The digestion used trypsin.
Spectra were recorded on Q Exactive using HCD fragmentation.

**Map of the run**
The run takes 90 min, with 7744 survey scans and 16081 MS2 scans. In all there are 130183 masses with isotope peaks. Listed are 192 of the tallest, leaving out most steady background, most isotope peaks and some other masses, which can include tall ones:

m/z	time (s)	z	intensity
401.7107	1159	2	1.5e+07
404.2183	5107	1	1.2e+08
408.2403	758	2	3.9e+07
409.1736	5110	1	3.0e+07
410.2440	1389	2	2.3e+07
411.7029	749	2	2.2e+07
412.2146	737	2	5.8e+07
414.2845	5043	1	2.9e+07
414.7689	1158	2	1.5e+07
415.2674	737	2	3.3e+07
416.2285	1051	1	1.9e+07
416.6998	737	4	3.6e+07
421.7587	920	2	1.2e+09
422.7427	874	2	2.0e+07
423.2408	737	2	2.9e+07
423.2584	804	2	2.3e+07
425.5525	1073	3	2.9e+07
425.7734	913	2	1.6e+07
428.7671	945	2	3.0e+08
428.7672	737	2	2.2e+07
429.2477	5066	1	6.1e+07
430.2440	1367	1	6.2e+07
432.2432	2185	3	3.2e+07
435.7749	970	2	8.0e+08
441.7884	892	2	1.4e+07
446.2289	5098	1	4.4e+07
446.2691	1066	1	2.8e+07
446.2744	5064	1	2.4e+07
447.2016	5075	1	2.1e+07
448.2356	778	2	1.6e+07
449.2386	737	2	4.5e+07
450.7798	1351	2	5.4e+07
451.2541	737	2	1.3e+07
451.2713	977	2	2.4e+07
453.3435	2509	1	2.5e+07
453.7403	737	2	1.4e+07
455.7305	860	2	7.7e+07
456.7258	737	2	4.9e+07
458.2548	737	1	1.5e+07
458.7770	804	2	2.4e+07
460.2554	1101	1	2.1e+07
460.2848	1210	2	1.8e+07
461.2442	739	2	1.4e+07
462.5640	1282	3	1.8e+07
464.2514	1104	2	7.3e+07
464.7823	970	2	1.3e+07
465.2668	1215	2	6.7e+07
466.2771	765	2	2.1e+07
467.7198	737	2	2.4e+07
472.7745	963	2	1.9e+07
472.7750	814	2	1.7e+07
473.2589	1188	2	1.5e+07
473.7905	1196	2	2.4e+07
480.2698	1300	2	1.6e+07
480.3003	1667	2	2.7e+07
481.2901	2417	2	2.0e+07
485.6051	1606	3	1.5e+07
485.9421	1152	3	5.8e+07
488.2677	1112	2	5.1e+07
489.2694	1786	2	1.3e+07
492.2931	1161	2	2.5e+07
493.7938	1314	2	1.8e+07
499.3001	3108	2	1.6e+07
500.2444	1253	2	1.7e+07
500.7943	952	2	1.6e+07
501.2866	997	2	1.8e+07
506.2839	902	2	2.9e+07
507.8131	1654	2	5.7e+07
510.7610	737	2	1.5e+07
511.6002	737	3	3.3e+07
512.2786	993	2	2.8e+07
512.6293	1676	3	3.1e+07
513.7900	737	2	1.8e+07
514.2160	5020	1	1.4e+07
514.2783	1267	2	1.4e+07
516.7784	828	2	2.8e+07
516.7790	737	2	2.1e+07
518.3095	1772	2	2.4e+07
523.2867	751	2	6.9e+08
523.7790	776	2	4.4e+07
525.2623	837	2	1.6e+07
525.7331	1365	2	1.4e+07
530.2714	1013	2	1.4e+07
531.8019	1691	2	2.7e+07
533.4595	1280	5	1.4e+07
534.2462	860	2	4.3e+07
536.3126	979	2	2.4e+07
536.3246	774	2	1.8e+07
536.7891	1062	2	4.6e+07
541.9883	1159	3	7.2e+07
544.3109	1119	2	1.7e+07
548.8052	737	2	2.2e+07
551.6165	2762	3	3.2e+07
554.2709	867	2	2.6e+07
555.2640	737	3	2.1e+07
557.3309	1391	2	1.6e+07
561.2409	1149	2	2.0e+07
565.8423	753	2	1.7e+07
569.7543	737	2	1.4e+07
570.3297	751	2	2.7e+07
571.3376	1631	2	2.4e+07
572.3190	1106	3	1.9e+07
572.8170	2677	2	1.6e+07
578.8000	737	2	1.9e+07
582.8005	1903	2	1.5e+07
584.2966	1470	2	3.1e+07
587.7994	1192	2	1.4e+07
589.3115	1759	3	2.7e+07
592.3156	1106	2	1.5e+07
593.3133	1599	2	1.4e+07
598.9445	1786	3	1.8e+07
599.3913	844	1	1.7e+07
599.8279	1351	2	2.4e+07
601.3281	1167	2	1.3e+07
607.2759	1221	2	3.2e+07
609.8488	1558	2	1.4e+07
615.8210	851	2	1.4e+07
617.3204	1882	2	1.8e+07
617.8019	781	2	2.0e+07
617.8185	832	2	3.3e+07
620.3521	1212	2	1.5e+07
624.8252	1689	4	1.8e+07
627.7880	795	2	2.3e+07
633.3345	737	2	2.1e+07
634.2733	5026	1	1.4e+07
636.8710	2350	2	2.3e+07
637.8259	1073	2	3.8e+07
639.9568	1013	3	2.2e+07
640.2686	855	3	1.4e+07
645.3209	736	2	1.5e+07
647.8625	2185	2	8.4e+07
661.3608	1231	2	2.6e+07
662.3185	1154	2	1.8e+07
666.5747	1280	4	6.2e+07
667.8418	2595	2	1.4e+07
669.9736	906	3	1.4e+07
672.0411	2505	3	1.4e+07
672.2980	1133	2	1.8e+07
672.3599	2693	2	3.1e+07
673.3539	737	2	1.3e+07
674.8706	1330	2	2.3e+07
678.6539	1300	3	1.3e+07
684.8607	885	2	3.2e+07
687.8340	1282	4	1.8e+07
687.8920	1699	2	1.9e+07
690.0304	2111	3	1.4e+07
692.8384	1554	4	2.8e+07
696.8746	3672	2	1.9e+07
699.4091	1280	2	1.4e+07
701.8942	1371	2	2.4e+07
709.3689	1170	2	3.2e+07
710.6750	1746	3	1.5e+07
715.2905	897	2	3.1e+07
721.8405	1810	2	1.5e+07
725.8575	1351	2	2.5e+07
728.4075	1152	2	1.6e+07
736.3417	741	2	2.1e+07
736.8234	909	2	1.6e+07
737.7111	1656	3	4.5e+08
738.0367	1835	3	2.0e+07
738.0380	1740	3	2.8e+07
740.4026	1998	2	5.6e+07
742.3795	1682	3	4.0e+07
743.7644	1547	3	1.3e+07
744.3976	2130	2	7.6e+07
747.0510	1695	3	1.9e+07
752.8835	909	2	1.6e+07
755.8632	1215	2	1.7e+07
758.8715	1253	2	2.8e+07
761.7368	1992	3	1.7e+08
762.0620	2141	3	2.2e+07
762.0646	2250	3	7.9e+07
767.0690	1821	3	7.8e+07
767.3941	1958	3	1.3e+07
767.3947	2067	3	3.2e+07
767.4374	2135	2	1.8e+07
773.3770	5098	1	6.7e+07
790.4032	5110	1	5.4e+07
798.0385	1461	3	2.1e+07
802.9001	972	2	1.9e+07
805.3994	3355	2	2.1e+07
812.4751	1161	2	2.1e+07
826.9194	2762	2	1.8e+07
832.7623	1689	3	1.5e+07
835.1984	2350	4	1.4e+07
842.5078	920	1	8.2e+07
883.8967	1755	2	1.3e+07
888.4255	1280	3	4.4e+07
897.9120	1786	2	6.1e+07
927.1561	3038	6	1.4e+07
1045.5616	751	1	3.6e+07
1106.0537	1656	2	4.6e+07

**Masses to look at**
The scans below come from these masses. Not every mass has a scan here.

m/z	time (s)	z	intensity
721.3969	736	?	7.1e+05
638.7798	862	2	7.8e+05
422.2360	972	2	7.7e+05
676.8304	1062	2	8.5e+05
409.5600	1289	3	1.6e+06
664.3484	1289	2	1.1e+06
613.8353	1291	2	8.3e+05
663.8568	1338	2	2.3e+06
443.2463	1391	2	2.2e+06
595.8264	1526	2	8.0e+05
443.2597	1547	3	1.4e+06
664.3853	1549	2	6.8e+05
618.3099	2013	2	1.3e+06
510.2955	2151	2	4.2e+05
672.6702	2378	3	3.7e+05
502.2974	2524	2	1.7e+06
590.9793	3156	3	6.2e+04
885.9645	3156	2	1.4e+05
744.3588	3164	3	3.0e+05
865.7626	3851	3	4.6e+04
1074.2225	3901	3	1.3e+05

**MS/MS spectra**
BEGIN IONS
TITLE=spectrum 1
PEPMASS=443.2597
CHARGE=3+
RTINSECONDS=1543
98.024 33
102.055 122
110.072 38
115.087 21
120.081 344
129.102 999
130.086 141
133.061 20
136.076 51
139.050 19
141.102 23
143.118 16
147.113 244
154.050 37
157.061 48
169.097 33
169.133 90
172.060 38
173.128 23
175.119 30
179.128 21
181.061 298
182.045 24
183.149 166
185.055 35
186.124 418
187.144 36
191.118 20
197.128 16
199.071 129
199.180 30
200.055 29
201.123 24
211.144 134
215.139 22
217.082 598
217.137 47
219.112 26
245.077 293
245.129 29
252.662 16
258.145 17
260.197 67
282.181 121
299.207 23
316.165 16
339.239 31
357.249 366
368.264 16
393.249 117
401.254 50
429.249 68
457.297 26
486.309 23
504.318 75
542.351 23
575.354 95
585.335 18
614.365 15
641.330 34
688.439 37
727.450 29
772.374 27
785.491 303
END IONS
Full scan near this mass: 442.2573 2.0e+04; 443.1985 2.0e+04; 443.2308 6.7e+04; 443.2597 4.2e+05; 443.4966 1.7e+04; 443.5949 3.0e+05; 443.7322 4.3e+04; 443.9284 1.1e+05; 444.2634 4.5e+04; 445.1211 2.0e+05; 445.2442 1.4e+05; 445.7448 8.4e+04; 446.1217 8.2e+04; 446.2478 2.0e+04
Peak assignments:
147.113,y(1)
260.197,y(2)
357.249,y(3)
179.128,y(3)++
504.318,y(4)
252.662,y(4)++
575.354,y(5)
688.439,y(6)
785.491,y(7)
393.249,y(7)++
457.297,y(8)++
542.351,y(10)++
245.077,b(2)
129.102,y(1)-H2O
130.086,y(1)-NH3
339.239,y(3)-H2O
486.309,y(4)-H2O
217.082,a(2)
183.149,internal-PL-CO
186.124,internal-GK
191.118,internal-AF-CO
211.144,internal-PL
219.112,internal-AF
245.129,internal-FP
282.181,internal-PLA
299.207,internal-LGK
316.165,internal-AFP
429.249,internal-PLAF
102.055,immonium E
120.081,immonium F
Potential peptides:
- DELGKPLAFPLK | 99%

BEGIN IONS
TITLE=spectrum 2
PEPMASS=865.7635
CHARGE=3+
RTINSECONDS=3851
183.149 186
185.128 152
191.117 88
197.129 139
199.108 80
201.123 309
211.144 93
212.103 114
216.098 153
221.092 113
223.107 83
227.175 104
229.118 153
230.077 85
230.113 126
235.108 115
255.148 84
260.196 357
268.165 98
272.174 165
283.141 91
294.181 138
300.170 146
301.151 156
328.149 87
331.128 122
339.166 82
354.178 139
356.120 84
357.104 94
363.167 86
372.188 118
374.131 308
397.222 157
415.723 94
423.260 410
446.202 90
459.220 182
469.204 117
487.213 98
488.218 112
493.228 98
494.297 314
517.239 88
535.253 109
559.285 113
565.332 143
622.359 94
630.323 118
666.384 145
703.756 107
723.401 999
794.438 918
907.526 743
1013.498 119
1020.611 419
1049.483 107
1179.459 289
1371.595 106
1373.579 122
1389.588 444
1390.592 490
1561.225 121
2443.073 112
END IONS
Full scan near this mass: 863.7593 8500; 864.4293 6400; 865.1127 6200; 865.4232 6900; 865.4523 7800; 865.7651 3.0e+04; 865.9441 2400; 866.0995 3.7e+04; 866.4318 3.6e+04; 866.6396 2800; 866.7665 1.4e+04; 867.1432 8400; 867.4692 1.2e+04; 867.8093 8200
Peak assignments:
260.196,y(2)
423.260,y(3)
494.297,y(4)
565.332,y(5)
666.384,y(6)
723.401,y(7)
794.438,y(8)
907.526,y(9)
1020.611,y(10)
374.131,b(4)
487.213,b(5)
1179.459,b(12)
1389.588,b(14)
356.120,b(4)-H2O
357.104,b(4)-NH3
469.204,b(5)-H2O
1371.595,b(14)-H2O
459.220,a(5)
183.149,internal-PL-CO
185.128,internal-IA
201.123,internal-DI-CO
211.144,internal-PL
212.103,internal-AGT-H2O
227.175,internal-LI
229.118,internal-DI
230.077,internal-ND
230.113,internal-AGT
235.108,internal-AY
272.174,internal-LW-CO
300.170,internal-LW
301.151,internal-AGTA
397.222,internal-PLW
1390.592,b(14) iso1
Potential peptides:
- GNSDIGSGFNDDPLWLIAGTAAYLK | 50%
- GNSDIGSGFNDDPLWLIAGTAAYIK | 50%
Leucine and isoleucine cannot be told apart here.

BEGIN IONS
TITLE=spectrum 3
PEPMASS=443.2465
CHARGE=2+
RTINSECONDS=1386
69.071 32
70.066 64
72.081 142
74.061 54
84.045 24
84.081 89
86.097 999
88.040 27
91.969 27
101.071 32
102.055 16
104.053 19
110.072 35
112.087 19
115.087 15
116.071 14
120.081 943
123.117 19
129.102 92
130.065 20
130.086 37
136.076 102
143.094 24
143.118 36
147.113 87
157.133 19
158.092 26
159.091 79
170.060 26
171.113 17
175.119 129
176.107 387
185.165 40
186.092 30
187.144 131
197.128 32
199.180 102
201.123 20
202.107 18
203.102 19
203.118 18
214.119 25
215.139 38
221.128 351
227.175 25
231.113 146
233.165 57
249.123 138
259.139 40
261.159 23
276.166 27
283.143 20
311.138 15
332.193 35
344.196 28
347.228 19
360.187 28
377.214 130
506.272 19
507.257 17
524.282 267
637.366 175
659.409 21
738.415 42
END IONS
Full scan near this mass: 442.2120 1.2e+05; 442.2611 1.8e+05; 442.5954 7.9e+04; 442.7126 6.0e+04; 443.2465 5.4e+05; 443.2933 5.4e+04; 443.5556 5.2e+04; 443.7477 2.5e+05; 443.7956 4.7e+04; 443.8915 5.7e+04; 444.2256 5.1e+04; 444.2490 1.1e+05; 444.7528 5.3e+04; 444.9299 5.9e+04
Peak assignments:
175.119,y(1)
276.166,y(2)
377.214,y(3)
524.282,y(4)
637.366,y(5)
738.415,y(6)
249.123,b(2)
158.092,y(1)-NH3
259.139,y(2)-NH3
360.187,y(3)-NH3
506.272,y(4)-H2O
507.257,y(4)-NH3
231.113,b(2)-H2O
344.196,b(3)-H2O
221.128,a(2)
187.144,internal-TI-CO
197.128,internal-TI-H2O
203.102,internal-TT
215.139,internal-TI
233.165,internal-IF-CO
261.159,internal-IF
74.061,immonium T
86.097,immonium L/I
112.087,immonium R-NH3
120.081,immonium F
Potential peptides:
- FTIFTTR | 99%

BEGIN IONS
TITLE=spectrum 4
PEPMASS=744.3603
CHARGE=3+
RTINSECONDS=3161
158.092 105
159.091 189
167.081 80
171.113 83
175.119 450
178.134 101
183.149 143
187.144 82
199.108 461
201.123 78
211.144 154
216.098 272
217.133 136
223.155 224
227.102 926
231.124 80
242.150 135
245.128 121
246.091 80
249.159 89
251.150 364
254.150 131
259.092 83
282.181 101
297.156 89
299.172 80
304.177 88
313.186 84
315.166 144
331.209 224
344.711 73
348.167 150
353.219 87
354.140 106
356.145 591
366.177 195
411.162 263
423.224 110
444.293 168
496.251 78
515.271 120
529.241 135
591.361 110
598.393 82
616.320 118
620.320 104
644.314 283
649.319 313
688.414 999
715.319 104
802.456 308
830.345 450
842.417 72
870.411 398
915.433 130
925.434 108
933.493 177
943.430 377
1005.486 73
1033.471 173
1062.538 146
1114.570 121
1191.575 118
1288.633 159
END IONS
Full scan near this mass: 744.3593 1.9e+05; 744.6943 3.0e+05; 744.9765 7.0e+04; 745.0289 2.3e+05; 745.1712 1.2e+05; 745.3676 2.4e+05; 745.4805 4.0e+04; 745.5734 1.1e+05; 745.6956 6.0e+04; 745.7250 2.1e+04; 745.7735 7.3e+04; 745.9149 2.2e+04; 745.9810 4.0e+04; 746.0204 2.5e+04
Peak assignments:
175.119,y(1)
331.209,y(3)
444.293,y(4)
591.361,y(5)
688.414,y(6)
344.711,y(6)++
802.456,y(7)
933.493,y(8)
1062.538,y(9)
1191.575,y(10)
1288.633,y(11)
251.150,b(2)
366.177,b(3)
529.241,b(4)
715.319,b(5)
830.345,b(6)
943.430,b(7)
158.092,y(1)-NH3
348.167,b(3)-H2O
223.155,a(2)
915.433,a(7)
171.113,internal-LG
183.149,internal-LP-CO
199.108,internal-PE-CO
211.144,internal-LP
217.133,internal-PF-CO
227.102,internal-PE
245.128,internal-PF
246.091,internal-MN
259.092,internal-EE
356.145,internal-PEE
159.091,immonium W
Potential peptides:
- HLDYWDLPEEMNPFLGVR | 99%
Another precursor seems to contribute: RFPNEPEYIQAVSQVLGTIEEEYNKHPEFEK (5+), giving b(2) 304.177, y(3) 423.224, b(4) 515.271, b(5) 644.314, y(5) 649.319, b(7) 870.411, b(8) 1033.471

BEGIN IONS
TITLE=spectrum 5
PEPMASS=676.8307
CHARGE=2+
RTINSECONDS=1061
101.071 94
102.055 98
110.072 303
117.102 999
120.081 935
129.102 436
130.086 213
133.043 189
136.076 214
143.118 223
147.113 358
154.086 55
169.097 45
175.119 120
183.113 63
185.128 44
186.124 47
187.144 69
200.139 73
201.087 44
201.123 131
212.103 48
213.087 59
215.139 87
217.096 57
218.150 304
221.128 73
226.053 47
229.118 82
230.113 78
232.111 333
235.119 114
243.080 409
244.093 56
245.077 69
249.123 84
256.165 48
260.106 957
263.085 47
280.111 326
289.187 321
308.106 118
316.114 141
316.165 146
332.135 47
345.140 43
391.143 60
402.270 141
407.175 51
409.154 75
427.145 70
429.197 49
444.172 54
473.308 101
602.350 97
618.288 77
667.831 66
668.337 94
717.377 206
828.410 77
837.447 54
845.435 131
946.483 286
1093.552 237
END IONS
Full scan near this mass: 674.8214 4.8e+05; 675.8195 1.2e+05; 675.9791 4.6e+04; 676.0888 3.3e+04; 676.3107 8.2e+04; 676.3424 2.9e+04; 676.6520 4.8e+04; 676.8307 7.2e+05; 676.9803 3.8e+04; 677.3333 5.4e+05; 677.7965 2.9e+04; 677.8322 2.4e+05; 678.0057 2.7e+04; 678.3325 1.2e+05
Peak assignments: none
Potential peptides: unidentified

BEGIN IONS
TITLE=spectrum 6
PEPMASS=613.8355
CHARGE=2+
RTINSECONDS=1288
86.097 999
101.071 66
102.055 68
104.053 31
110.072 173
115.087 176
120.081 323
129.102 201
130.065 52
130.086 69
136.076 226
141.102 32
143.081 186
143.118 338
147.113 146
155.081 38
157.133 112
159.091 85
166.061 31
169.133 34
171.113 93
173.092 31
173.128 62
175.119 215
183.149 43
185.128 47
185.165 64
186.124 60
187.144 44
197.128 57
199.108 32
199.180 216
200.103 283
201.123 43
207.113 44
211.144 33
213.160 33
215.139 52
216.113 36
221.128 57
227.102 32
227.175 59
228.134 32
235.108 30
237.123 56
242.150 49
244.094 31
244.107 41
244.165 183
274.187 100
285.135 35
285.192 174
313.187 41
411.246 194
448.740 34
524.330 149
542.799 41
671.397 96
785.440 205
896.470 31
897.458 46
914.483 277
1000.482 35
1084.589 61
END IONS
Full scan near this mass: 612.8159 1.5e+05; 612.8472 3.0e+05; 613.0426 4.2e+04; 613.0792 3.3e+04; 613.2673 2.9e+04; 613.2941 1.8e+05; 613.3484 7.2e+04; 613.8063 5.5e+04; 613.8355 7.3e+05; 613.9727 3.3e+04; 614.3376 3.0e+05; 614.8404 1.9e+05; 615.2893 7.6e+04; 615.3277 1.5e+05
Peak assignments:
175.119,y(1)
274.187,y(2)
411.246,y(3)
524.330,y(4)
671.397,y(5)
785.440,y(6)
914.483,y(7)
1084.589,y(9)
542.799,y(9)++
143.081,b(2)
200.103,b(3)
313.187,b(4)
896.470,y(7)-H2O
897.458,y(7)-NH3
448.740,y(7)-H2O++
115.087,a(2)
285.192,a(4)
143.118,internal-GI-CO
171.113,internal-GI
242.150,internal-AGI
244.094,internal-EN
86.097,immonium L/I
102.055,immonium E
110.072,immonium H
120.081,immonium F
Potential peptides:
- AAGIENFIHVR | 99%

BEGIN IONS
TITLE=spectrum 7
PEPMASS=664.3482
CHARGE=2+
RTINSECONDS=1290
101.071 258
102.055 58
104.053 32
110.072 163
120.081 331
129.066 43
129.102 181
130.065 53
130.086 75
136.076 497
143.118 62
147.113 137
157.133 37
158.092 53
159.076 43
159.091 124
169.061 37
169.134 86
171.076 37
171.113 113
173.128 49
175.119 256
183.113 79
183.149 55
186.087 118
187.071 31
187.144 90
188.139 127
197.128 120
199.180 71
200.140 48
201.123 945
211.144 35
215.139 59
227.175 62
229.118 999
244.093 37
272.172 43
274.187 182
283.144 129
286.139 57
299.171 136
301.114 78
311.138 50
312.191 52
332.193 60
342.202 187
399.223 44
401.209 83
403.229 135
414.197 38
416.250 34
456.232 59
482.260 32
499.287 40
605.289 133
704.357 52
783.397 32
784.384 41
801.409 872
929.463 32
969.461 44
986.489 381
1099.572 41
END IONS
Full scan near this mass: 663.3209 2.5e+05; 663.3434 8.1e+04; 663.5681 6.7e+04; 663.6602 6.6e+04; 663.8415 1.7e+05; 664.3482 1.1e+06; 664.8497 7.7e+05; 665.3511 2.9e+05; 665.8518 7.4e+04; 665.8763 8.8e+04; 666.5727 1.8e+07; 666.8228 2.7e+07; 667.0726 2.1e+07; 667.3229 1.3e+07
Peak assignments:
175.119,y(1)
403.229,y(3)
605.289,y(5)
704.357,y(6)
801.409,y(7)
401.209,y(7)++
929.463,y(8)
986.489,y(9)
1099.572,y(10)
229.118,b(2)
342.202,b(3)
399.223,b(4)
158.092,y(1)-NH3
783.397,y(7)-H2O
784.384,y(7)-NH3
456.232,y(8)-H2O++
969.461,y(9)-NH3
201.123,a(2)
143.118,internal-IG-CO
169.134,internal-PV-CO
171.113,internal-IG
186.087,internal-GQ
197.128,internal-PV
199.180,internal-LI-CO
227.175,internal-LI
299.171,internal-IGQ
101.071,immonium Q
Potential peptides:
- DLIGQPVSDN[+0.9840]IR | 90%

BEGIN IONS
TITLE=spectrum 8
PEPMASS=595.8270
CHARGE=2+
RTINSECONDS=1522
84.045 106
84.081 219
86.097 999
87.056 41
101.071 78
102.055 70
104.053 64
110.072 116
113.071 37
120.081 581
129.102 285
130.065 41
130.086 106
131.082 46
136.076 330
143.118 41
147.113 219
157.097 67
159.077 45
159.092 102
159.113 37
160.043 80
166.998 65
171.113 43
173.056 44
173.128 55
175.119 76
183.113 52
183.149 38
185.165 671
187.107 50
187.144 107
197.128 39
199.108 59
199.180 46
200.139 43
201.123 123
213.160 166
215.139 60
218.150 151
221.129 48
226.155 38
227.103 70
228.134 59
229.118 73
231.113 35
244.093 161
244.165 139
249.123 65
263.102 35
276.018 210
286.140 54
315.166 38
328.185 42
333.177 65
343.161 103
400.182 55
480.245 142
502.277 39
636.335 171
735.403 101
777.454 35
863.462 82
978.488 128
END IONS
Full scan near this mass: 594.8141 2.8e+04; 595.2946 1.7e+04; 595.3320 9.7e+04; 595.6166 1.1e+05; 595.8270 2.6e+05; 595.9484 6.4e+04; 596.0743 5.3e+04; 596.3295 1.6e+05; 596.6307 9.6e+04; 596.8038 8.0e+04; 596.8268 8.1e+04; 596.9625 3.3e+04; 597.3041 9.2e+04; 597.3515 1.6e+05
Peak assignments:
147.113,y(1)
218.150,y(2)
333.177,y(3)
480.245,y(4)
636.335,y(6)
735.403,y(7)
863.462,y(9)
978.488,y(10)
213.160,b(2)
328.185,b(3)
129.102,y(1)-H2O
130.086,y(1)-NH3
200.139,y(2)-H2O
201.123,y(2)-NH3
315.166,y(3)-H2O
185.165,a(2)
143.118,internal-AV-CO
157.097,internal-VG
171.113,internal-AV
173.056,internal-DG
228.134,internal-GAV
229.118,internal-LD
244.093,internal-DGA
263.102,internal-FD
286.140,internal-LDG
343.161,internal-DGAV
84.081,immonium K-NH3
86.097,immonium L/I
120.081,immonium F
Potential peptides:
- VLDGAVGVFDAK | 99%

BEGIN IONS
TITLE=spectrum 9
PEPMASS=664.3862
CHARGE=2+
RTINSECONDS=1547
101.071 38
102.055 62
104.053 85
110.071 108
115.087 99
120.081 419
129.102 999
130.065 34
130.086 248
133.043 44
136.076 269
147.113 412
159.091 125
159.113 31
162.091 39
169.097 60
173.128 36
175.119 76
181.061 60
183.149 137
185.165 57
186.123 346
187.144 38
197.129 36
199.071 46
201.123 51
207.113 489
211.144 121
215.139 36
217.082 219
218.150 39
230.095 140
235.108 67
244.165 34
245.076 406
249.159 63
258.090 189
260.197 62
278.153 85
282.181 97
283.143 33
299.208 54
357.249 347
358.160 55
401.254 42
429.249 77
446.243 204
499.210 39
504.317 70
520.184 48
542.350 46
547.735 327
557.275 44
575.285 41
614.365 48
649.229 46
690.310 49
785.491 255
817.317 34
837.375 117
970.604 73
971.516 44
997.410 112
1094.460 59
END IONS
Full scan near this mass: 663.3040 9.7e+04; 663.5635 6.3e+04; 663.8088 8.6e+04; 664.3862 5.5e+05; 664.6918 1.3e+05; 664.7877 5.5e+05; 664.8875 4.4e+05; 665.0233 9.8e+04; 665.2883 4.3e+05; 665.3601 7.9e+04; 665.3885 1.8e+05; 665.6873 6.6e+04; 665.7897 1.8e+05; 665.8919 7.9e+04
Same neutral mass as scan 1, in a different charge state and at about the same time. The peaks in common include scan 1's b(2), y(1), y(2), y(3), y(4), y(7) and y(10)++.
Peak assignments:
147.113,y(1)
260.197,y(2)
357.249,y(3)
504.317,y(4)
785.491,y(7)
970.604,y(9)
542.350,y(10)++
245.076,b(2)
358.160,b(3)
971.516,b(9)
129.102,y(1)-H2O
130.086,y(1)-NH3
217.082,a(2)
282.181,internal-PLA
299.208,internal-LGK
429.249,internal-PLAF
102.055,immonium E
120.081,immonium F
Potential peptides:
- DELGKPLAFPLK | 99%
Another precursor seems to contribute: SFPC[+57.0215]FDEPAMK (2+), giving b(2) 235.108, y(2) 278.153, y(4) 446.243, y(5) 575.285, y(6) 690.310, y(7) 837.375, y(8) 997.410, y(9) 1094.460

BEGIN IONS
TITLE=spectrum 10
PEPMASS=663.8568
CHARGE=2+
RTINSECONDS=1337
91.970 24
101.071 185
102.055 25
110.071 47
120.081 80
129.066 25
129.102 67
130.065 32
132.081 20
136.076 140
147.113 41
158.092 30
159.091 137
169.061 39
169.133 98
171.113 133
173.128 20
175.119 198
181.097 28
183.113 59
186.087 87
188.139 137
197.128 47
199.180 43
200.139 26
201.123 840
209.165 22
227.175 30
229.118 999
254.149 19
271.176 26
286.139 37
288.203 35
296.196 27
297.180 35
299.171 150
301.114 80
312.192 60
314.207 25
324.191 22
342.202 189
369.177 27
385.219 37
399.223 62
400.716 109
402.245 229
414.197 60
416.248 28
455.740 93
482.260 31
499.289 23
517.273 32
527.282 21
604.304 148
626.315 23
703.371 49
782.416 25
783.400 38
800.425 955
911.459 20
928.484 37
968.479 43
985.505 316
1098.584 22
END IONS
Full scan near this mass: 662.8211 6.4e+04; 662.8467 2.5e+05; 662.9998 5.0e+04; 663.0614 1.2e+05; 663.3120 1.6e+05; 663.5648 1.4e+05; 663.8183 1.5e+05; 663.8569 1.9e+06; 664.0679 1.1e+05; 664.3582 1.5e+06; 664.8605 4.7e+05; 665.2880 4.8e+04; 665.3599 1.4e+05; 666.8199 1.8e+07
Relative to scan 7, the neutral mass is about 0.98 Da lighter. Recurring here: that scan's b(2), b(3), b(4) and y(1). Shifted by that mass, divided by the ion's charge: that scan's y(3) to 402.245, y(5) to 604.304, y(6) to 703.371, y(7) to 800.425, y(7)++ to 400.716.
Peak assignments:
175.119,y(1)
288.203,y(2)
402.245,y(3)
517.273,y(4)
604.304,y(5)
703.371,y(6)
800.425,y(7)
400.716,y(7)++
928.484,y(8)
985.505,y(9)
1098.584,y(10)
229.118,b(2)
342.202,b(3)
399.223,b(4)
527.282,b(5)
158.092,y(1)-NH3
271.176,y(2)-NH3
385.219,y(3)-NH3
782.416,y(7)-H2O
783.400,y(7)-NH3
911.459,y(8)-NH3
455.740,y(8)-H2O++
968.479,y(9)-NH3
324.191,b(3)-H2O
201.123,a(2)
314.207,a(3)
499.289,a(5)
169.133,internal-PV-CO
171.113,internal-IG
186.087,internal-GQ
197.128,internal-PV
199.180,internal-LI-CO
227.175,internal-LI
299.171,internal-IGQ
626.315,internal-PVSDNI
101.071,immonium Q
Potential peptides:
- DLIGQPVSDNIR | 99%

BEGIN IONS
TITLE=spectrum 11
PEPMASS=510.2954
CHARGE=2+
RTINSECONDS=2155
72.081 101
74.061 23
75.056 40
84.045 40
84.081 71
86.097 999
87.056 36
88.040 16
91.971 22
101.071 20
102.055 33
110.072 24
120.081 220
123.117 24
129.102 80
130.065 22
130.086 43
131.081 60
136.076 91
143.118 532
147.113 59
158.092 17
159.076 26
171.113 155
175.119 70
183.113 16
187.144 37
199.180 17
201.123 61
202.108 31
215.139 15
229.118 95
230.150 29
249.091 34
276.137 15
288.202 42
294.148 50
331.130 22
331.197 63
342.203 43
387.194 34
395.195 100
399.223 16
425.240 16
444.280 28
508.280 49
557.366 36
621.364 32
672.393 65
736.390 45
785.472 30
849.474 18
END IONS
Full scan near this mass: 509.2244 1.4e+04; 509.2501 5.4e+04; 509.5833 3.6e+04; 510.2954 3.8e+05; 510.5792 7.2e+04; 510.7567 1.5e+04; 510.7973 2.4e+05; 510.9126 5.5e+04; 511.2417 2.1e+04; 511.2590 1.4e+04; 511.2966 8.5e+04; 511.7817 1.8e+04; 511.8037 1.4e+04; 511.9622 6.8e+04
Peak assignments:
147.113,y(1)
294.148,y(2)
395.195,y(3)
508.280,y(4)
621.364,y(5)
736.390,y(6)
849.474,y(7)
425.240,y(7)++
171.113,b(2)
399.223,b(4)
129.102,y(1)-H2O
130.086,y(1)-NH3
230.150,y(2)-CH4SO
276.137,y(2)-H2O
331.197,y(3)-CH4SO
444.280,y(4)-CH4SO
557.366,y(5)-CH4SO
672.393,y(6)-CH4SO
785.472,y(7)-CH4SO
143.118,a(2)
187.144,internal-LT-CO
201.123,internal-ID-CO
215.139,internal-LT
229.118,internal-ID
249.091,internal-TM[+15.9949]
342.203,internal-IID
74.061,immonium T
84.081,immonium K-NH3
86.097,immonium L/I
88.040,immonium D
Potential peptides:
- GIIDLLTM[+15.9949]K | 99%

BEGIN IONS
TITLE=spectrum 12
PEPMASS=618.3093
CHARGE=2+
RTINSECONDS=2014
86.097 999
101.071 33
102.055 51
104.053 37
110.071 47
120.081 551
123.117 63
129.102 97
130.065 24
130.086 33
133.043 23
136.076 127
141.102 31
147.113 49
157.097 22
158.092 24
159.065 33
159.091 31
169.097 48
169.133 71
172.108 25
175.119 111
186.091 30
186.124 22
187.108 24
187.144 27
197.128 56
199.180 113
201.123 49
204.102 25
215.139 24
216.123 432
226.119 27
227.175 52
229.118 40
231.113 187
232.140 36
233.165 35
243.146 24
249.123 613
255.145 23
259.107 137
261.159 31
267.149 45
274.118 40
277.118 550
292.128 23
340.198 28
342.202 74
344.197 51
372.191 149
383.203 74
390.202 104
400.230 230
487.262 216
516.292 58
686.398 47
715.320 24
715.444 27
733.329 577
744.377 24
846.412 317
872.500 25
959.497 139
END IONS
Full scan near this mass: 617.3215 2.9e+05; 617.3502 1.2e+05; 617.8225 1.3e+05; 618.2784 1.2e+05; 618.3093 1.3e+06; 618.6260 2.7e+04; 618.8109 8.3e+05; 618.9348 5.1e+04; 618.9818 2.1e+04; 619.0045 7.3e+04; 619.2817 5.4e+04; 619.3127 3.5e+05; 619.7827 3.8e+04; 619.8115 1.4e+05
Peak assignments:
175.119,y(1)
232.140,y(2)
400.230,y(4)
487.262,y(5)
733.329,y(7)
846.412,y(8)
959.497,y(9)
277.118,b(2)
390.202,b(3)
158.092,y(1)-NH3
383.203,y(4)-NH3
715.320,y(7)-H2O
259.107,b(2)-H2O
372.191,b(3)-H2O
102.055,a(1)
249.123,a(2)
141.102,internal-PA-CO
169.097,internal-PA
199.180,internal-LL-CO
201.123,internal-LD-CO
226.119,internal-PAG
227.175,internal-LL
229.118,internal-LD
233.165,internal-FL-CO
261.159,internal-FL
342.202,internal-LLD
86.097,immonium L/I
104.053,immonium M
120.081,immonium F
Potential peptides:
- EFLLDMSPAGR | 99%

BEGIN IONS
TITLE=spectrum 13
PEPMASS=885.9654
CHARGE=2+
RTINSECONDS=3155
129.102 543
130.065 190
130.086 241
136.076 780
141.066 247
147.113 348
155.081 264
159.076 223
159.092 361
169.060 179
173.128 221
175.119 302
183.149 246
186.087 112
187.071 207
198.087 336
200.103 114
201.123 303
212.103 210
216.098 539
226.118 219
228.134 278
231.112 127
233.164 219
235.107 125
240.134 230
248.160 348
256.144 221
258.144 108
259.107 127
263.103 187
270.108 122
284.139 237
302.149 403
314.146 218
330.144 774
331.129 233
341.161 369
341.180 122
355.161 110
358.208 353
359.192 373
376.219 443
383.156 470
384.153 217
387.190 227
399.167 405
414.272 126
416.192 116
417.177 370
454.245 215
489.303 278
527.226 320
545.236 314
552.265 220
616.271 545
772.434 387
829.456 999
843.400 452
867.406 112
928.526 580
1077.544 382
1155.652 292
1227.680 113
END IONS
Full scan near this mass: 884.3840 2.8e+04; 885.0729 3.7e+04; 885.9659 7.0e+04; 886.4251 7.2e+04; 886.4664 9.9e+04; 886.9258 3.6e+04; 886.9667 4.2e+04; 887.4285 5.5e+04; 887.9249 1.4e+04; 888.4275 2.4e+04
Peak assignments:
147.113,y(1)
248.160,y(2)
376.219,y(3)
489.303,y(4)
772.434,y(6)
829.456,y(7)
928.526,y(8)
1155.652,y(10)
259.107,b(2)
330.144,b(3)
417.177,b(4)
545.236,b(5)
616.271,b(6)
843.400,b(8)
129.102,y(1)-H2O
130.086,y(1)-NH3
358.208,y(3)-H2O
359.192,y(3)-NH3
399.167,b(4)-H2O
527.226,b(5)-H2O
231.112,a(2)
302.149,a(3)
141.066,internal-AS-H2O
155.081,internal-GP
159.076,internal-AS
186.087,internal-AN
198.087,internal-SQ-H2O
200.103,internal-QA
216.098,internal-SQ
228.134,internal-NI
256.144,internal-PW-CO
284.139,internal-PW
314.146,internal-QAN
341.161,internal-GPW
454.245,internal-GPWI
159.092,immonium W
Potential peptides:
- [-17.0265]-QFASQANIVGPWIQTK | 99%

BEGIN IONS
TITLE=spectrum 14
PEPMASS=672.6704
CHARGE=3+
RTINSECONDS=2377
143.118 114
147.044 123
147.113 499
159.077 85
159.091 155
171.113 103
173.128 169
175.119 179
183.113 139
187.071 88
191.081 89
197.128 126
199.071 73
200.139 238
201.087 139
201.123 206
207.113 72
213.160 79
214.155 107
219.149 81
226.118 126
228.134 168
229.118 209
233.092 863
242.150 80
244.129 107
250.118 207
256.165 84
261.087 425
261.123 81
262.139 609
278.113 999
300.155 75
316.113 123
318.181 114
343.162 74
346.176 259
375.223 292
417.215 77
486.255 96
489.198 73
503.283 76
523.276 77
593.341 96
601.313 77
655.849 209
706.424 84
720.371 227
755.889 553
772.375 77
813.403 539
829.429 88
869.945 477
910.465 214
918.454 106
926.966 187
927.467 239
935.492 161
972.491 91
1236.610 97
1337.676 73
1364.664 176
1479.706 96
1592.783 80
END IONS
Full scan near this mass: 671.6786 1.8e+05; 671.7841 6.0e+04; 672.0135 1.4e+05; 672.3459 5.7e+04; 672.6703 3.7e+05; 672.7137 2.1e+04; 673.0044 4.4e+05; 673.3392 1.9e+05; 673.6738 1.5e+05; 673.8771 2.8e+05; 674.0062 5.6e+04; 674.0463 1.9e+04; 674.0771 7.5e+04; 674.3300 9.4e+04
Peak assignments:
147.113,y(1)
262.139,y(2)
375.223,y(3)
503.283,y(4)
910.465,y(7)
655.849,y(10)++
720.371,y(11)++
755.889,y(12)++
869.945,y(14)++
926.966,y(15)++
278.113,b(2)
244.129,y(2)-H2O
486.255,y(4)-NH3
918.454,y(15)-NH3++
261.087,b(2)-NH3
489.198,b(4)-NH3
250.118,a(2)
159.077,internal-DA-CO
187.071,internal-DA
200.139,internal-NL-CO
201.087,internal-AE
201.123,internal-LD-CO
214.155,internal-QL-CO
228.134,internal-NL
229.118,internal-LD
242.150,internal-QL
261.123,internal-PY
300.155,internal-LDA
316.113,internal-DAE
343.162,internal-NLD
927.467,y(15)++ iso1
Potential peptides:
- YNLDAEMLRPYFQLDK | 99%

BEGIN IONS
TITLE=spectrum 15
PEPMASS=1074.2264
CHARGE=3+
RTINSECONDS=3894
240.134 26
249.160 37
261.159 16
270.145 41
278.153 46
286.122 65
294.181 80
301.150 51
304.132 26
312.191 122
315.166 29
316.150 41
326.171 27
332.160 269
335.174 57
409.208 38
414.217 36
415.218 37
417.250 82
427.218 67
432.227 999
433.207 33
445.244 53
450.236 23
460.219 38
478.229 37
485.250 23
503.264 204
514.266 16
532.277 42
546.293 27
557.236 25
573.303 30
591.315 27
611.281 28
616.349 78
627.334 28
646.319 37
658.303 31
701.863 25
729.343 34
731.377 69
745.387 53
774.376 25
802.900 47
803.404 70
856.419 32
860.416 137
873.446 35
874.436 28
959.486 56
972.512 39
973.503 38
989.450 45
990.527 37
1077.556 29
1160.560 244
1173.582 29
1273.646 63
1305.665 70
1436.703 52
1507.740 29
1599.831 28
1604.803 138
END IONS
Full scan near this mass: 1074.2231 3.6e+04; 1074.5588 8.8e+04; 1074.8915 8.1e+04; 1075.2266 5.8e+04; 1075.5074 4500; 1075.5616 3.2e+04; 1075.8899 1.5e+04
Peak assignments:
278.153,y(2)
335.174,y(3)
432.227,y(4)
503.264,y(5)
616.349,y(6)
731.377,y(7)
860.416,y(8)
959.486,y(9)
1160.560,y(11)
1273.646,y(12)
1436.703,y(13)
1507.740,y(14)
1604.803,y(15)
802.900,y(15)++
478.229,b(5)
591.315,b(6)
990.527,b(10)
1077.556,b(11)
1305.665,b(13)
414.217,y(4)-H2O
460.219,b(5)-H2O
573.303,b(6)-H2O
774.376,b(8)-H2O
873.446,b(9)-H2O
874.436,b(9)-NH3
972.512,b(10)-H2O
973.503,b(10)-NH3
1599.831,b(16)-NH3
450.236,a(5)
270.145,internal-TPA
286.122,internal-PGM
294.181,internal-PLT-H2O
301.150,internal-NSV
312.191,internal-PLT
315.166,internal-LNS
316.150,internal-SID
326.171,internal-IDP
332.160,internal-PAY
415.218,internal-VSID
427.218,internal-DPLT
433.207,internal-TPAY
445.244,internal-PAYI
532.277,internal-PAYIS
646.319,internal-PAYISN
803.404,y(15)++ iso1
Potential peptides:
- GYGSLLNSVVSIDPLTPAYISNVEDLAPGMK | 99%

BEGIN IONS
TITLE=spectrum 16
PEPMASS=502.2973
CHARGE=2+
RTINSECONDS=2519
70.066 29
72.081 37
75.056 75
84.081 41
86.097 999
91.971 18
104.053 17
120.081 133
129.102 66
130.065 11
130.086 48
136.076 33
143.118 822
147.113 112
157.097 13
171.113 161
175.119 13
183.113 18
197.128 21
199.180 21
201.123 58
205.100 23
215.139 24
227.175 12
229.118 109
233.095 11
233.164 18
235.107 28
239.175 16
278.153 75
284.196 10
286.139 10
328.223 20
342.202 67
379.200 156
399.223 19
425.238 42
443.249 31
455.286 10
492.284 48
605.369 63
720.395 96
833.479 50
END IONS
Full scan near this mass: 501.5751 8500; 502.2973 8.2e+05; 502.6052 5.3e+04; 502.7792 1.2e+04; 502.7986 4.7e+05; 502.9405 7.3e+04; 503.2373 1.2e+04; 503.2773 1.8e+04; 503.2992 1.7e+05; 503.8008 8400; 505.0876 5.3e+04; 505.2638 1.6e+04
Compared with scan 11, this peptide measures about 16.00 Da lighter. Shared peaks include scan 11's b(2), b(4) and y(1). Shifted by that mass: scan 11's y(2) to 278.153, y(3) to 379.200, y(4) to 492.284, y(5) to 605.369, y(6) to 720.395.
Peak assignments:
147.113,y(1)
278.153,y(2)
379.200,y(3)
492.284,y(4)
605.369,y(5)
720.395,y(6)
833.479,y(7)
171.113,b(2)
284.196,b(3)
399.223,b(4)
129.102,y(1)-H2O
130.086,y(1)-NH3
143.118,a(2)
197.128,internal-LT-H2O
199.180,internal-II-CO
201.123,internal-ID-CO
205.100,internal-TM-CO
215.139,internal-LT
227.175,internal-II
229.118,internal-ID
233.095,internal-TM
328.223,internal-LLT
342.202,internal-IID
443.249,internal-DLLT
455.286,internal-IIDL
84.081,immonium K-NH3
86.097,immonium L/I
104.053,immonium M
Potential peptides:
- GIIDLLTMK | 99%

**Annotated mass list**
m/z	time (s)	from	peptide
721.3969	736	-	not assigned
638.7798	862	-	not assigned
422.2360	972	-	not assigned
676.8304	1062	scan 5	not assigned
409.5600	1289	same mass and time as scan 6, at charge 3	AAGIENFIHVR
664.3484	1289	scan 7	DLIGQPVSDN[+0.9840]IR
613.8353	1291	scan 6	AAGIENFIHVR
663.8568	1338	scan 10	DLIGQPVSDNIR
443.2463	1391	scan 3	FTIFTTR
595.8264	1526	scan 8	VLDGAVGVFDAK
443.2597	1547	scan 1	DELGKPLAFPLK
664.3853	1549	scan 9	DELGKPLAFPLK
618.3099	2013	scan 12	EFLLDMSPAGR
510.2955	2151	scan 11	GIIDLLTM[+15.9949]K
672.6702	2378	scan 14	YNLDAEMLRPYFQLDK
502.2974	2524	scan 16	GIIDLLTMK
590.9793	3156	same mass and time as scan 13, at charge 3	[-17.0265]-QFASQANIVGPWIQTK
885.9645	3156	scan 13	[-17.0265]-QFASQANIVGPWIQTK
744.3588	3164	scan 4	HLDYWDLPEEMNPFLGVR
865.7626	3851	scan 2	GNSDIGSGFNDDPLWLIAGTAAYLK (I or L uncertain)
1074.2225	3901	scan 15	GYGSLLNSVVSIDPLTPAYISNVEDLAPGMK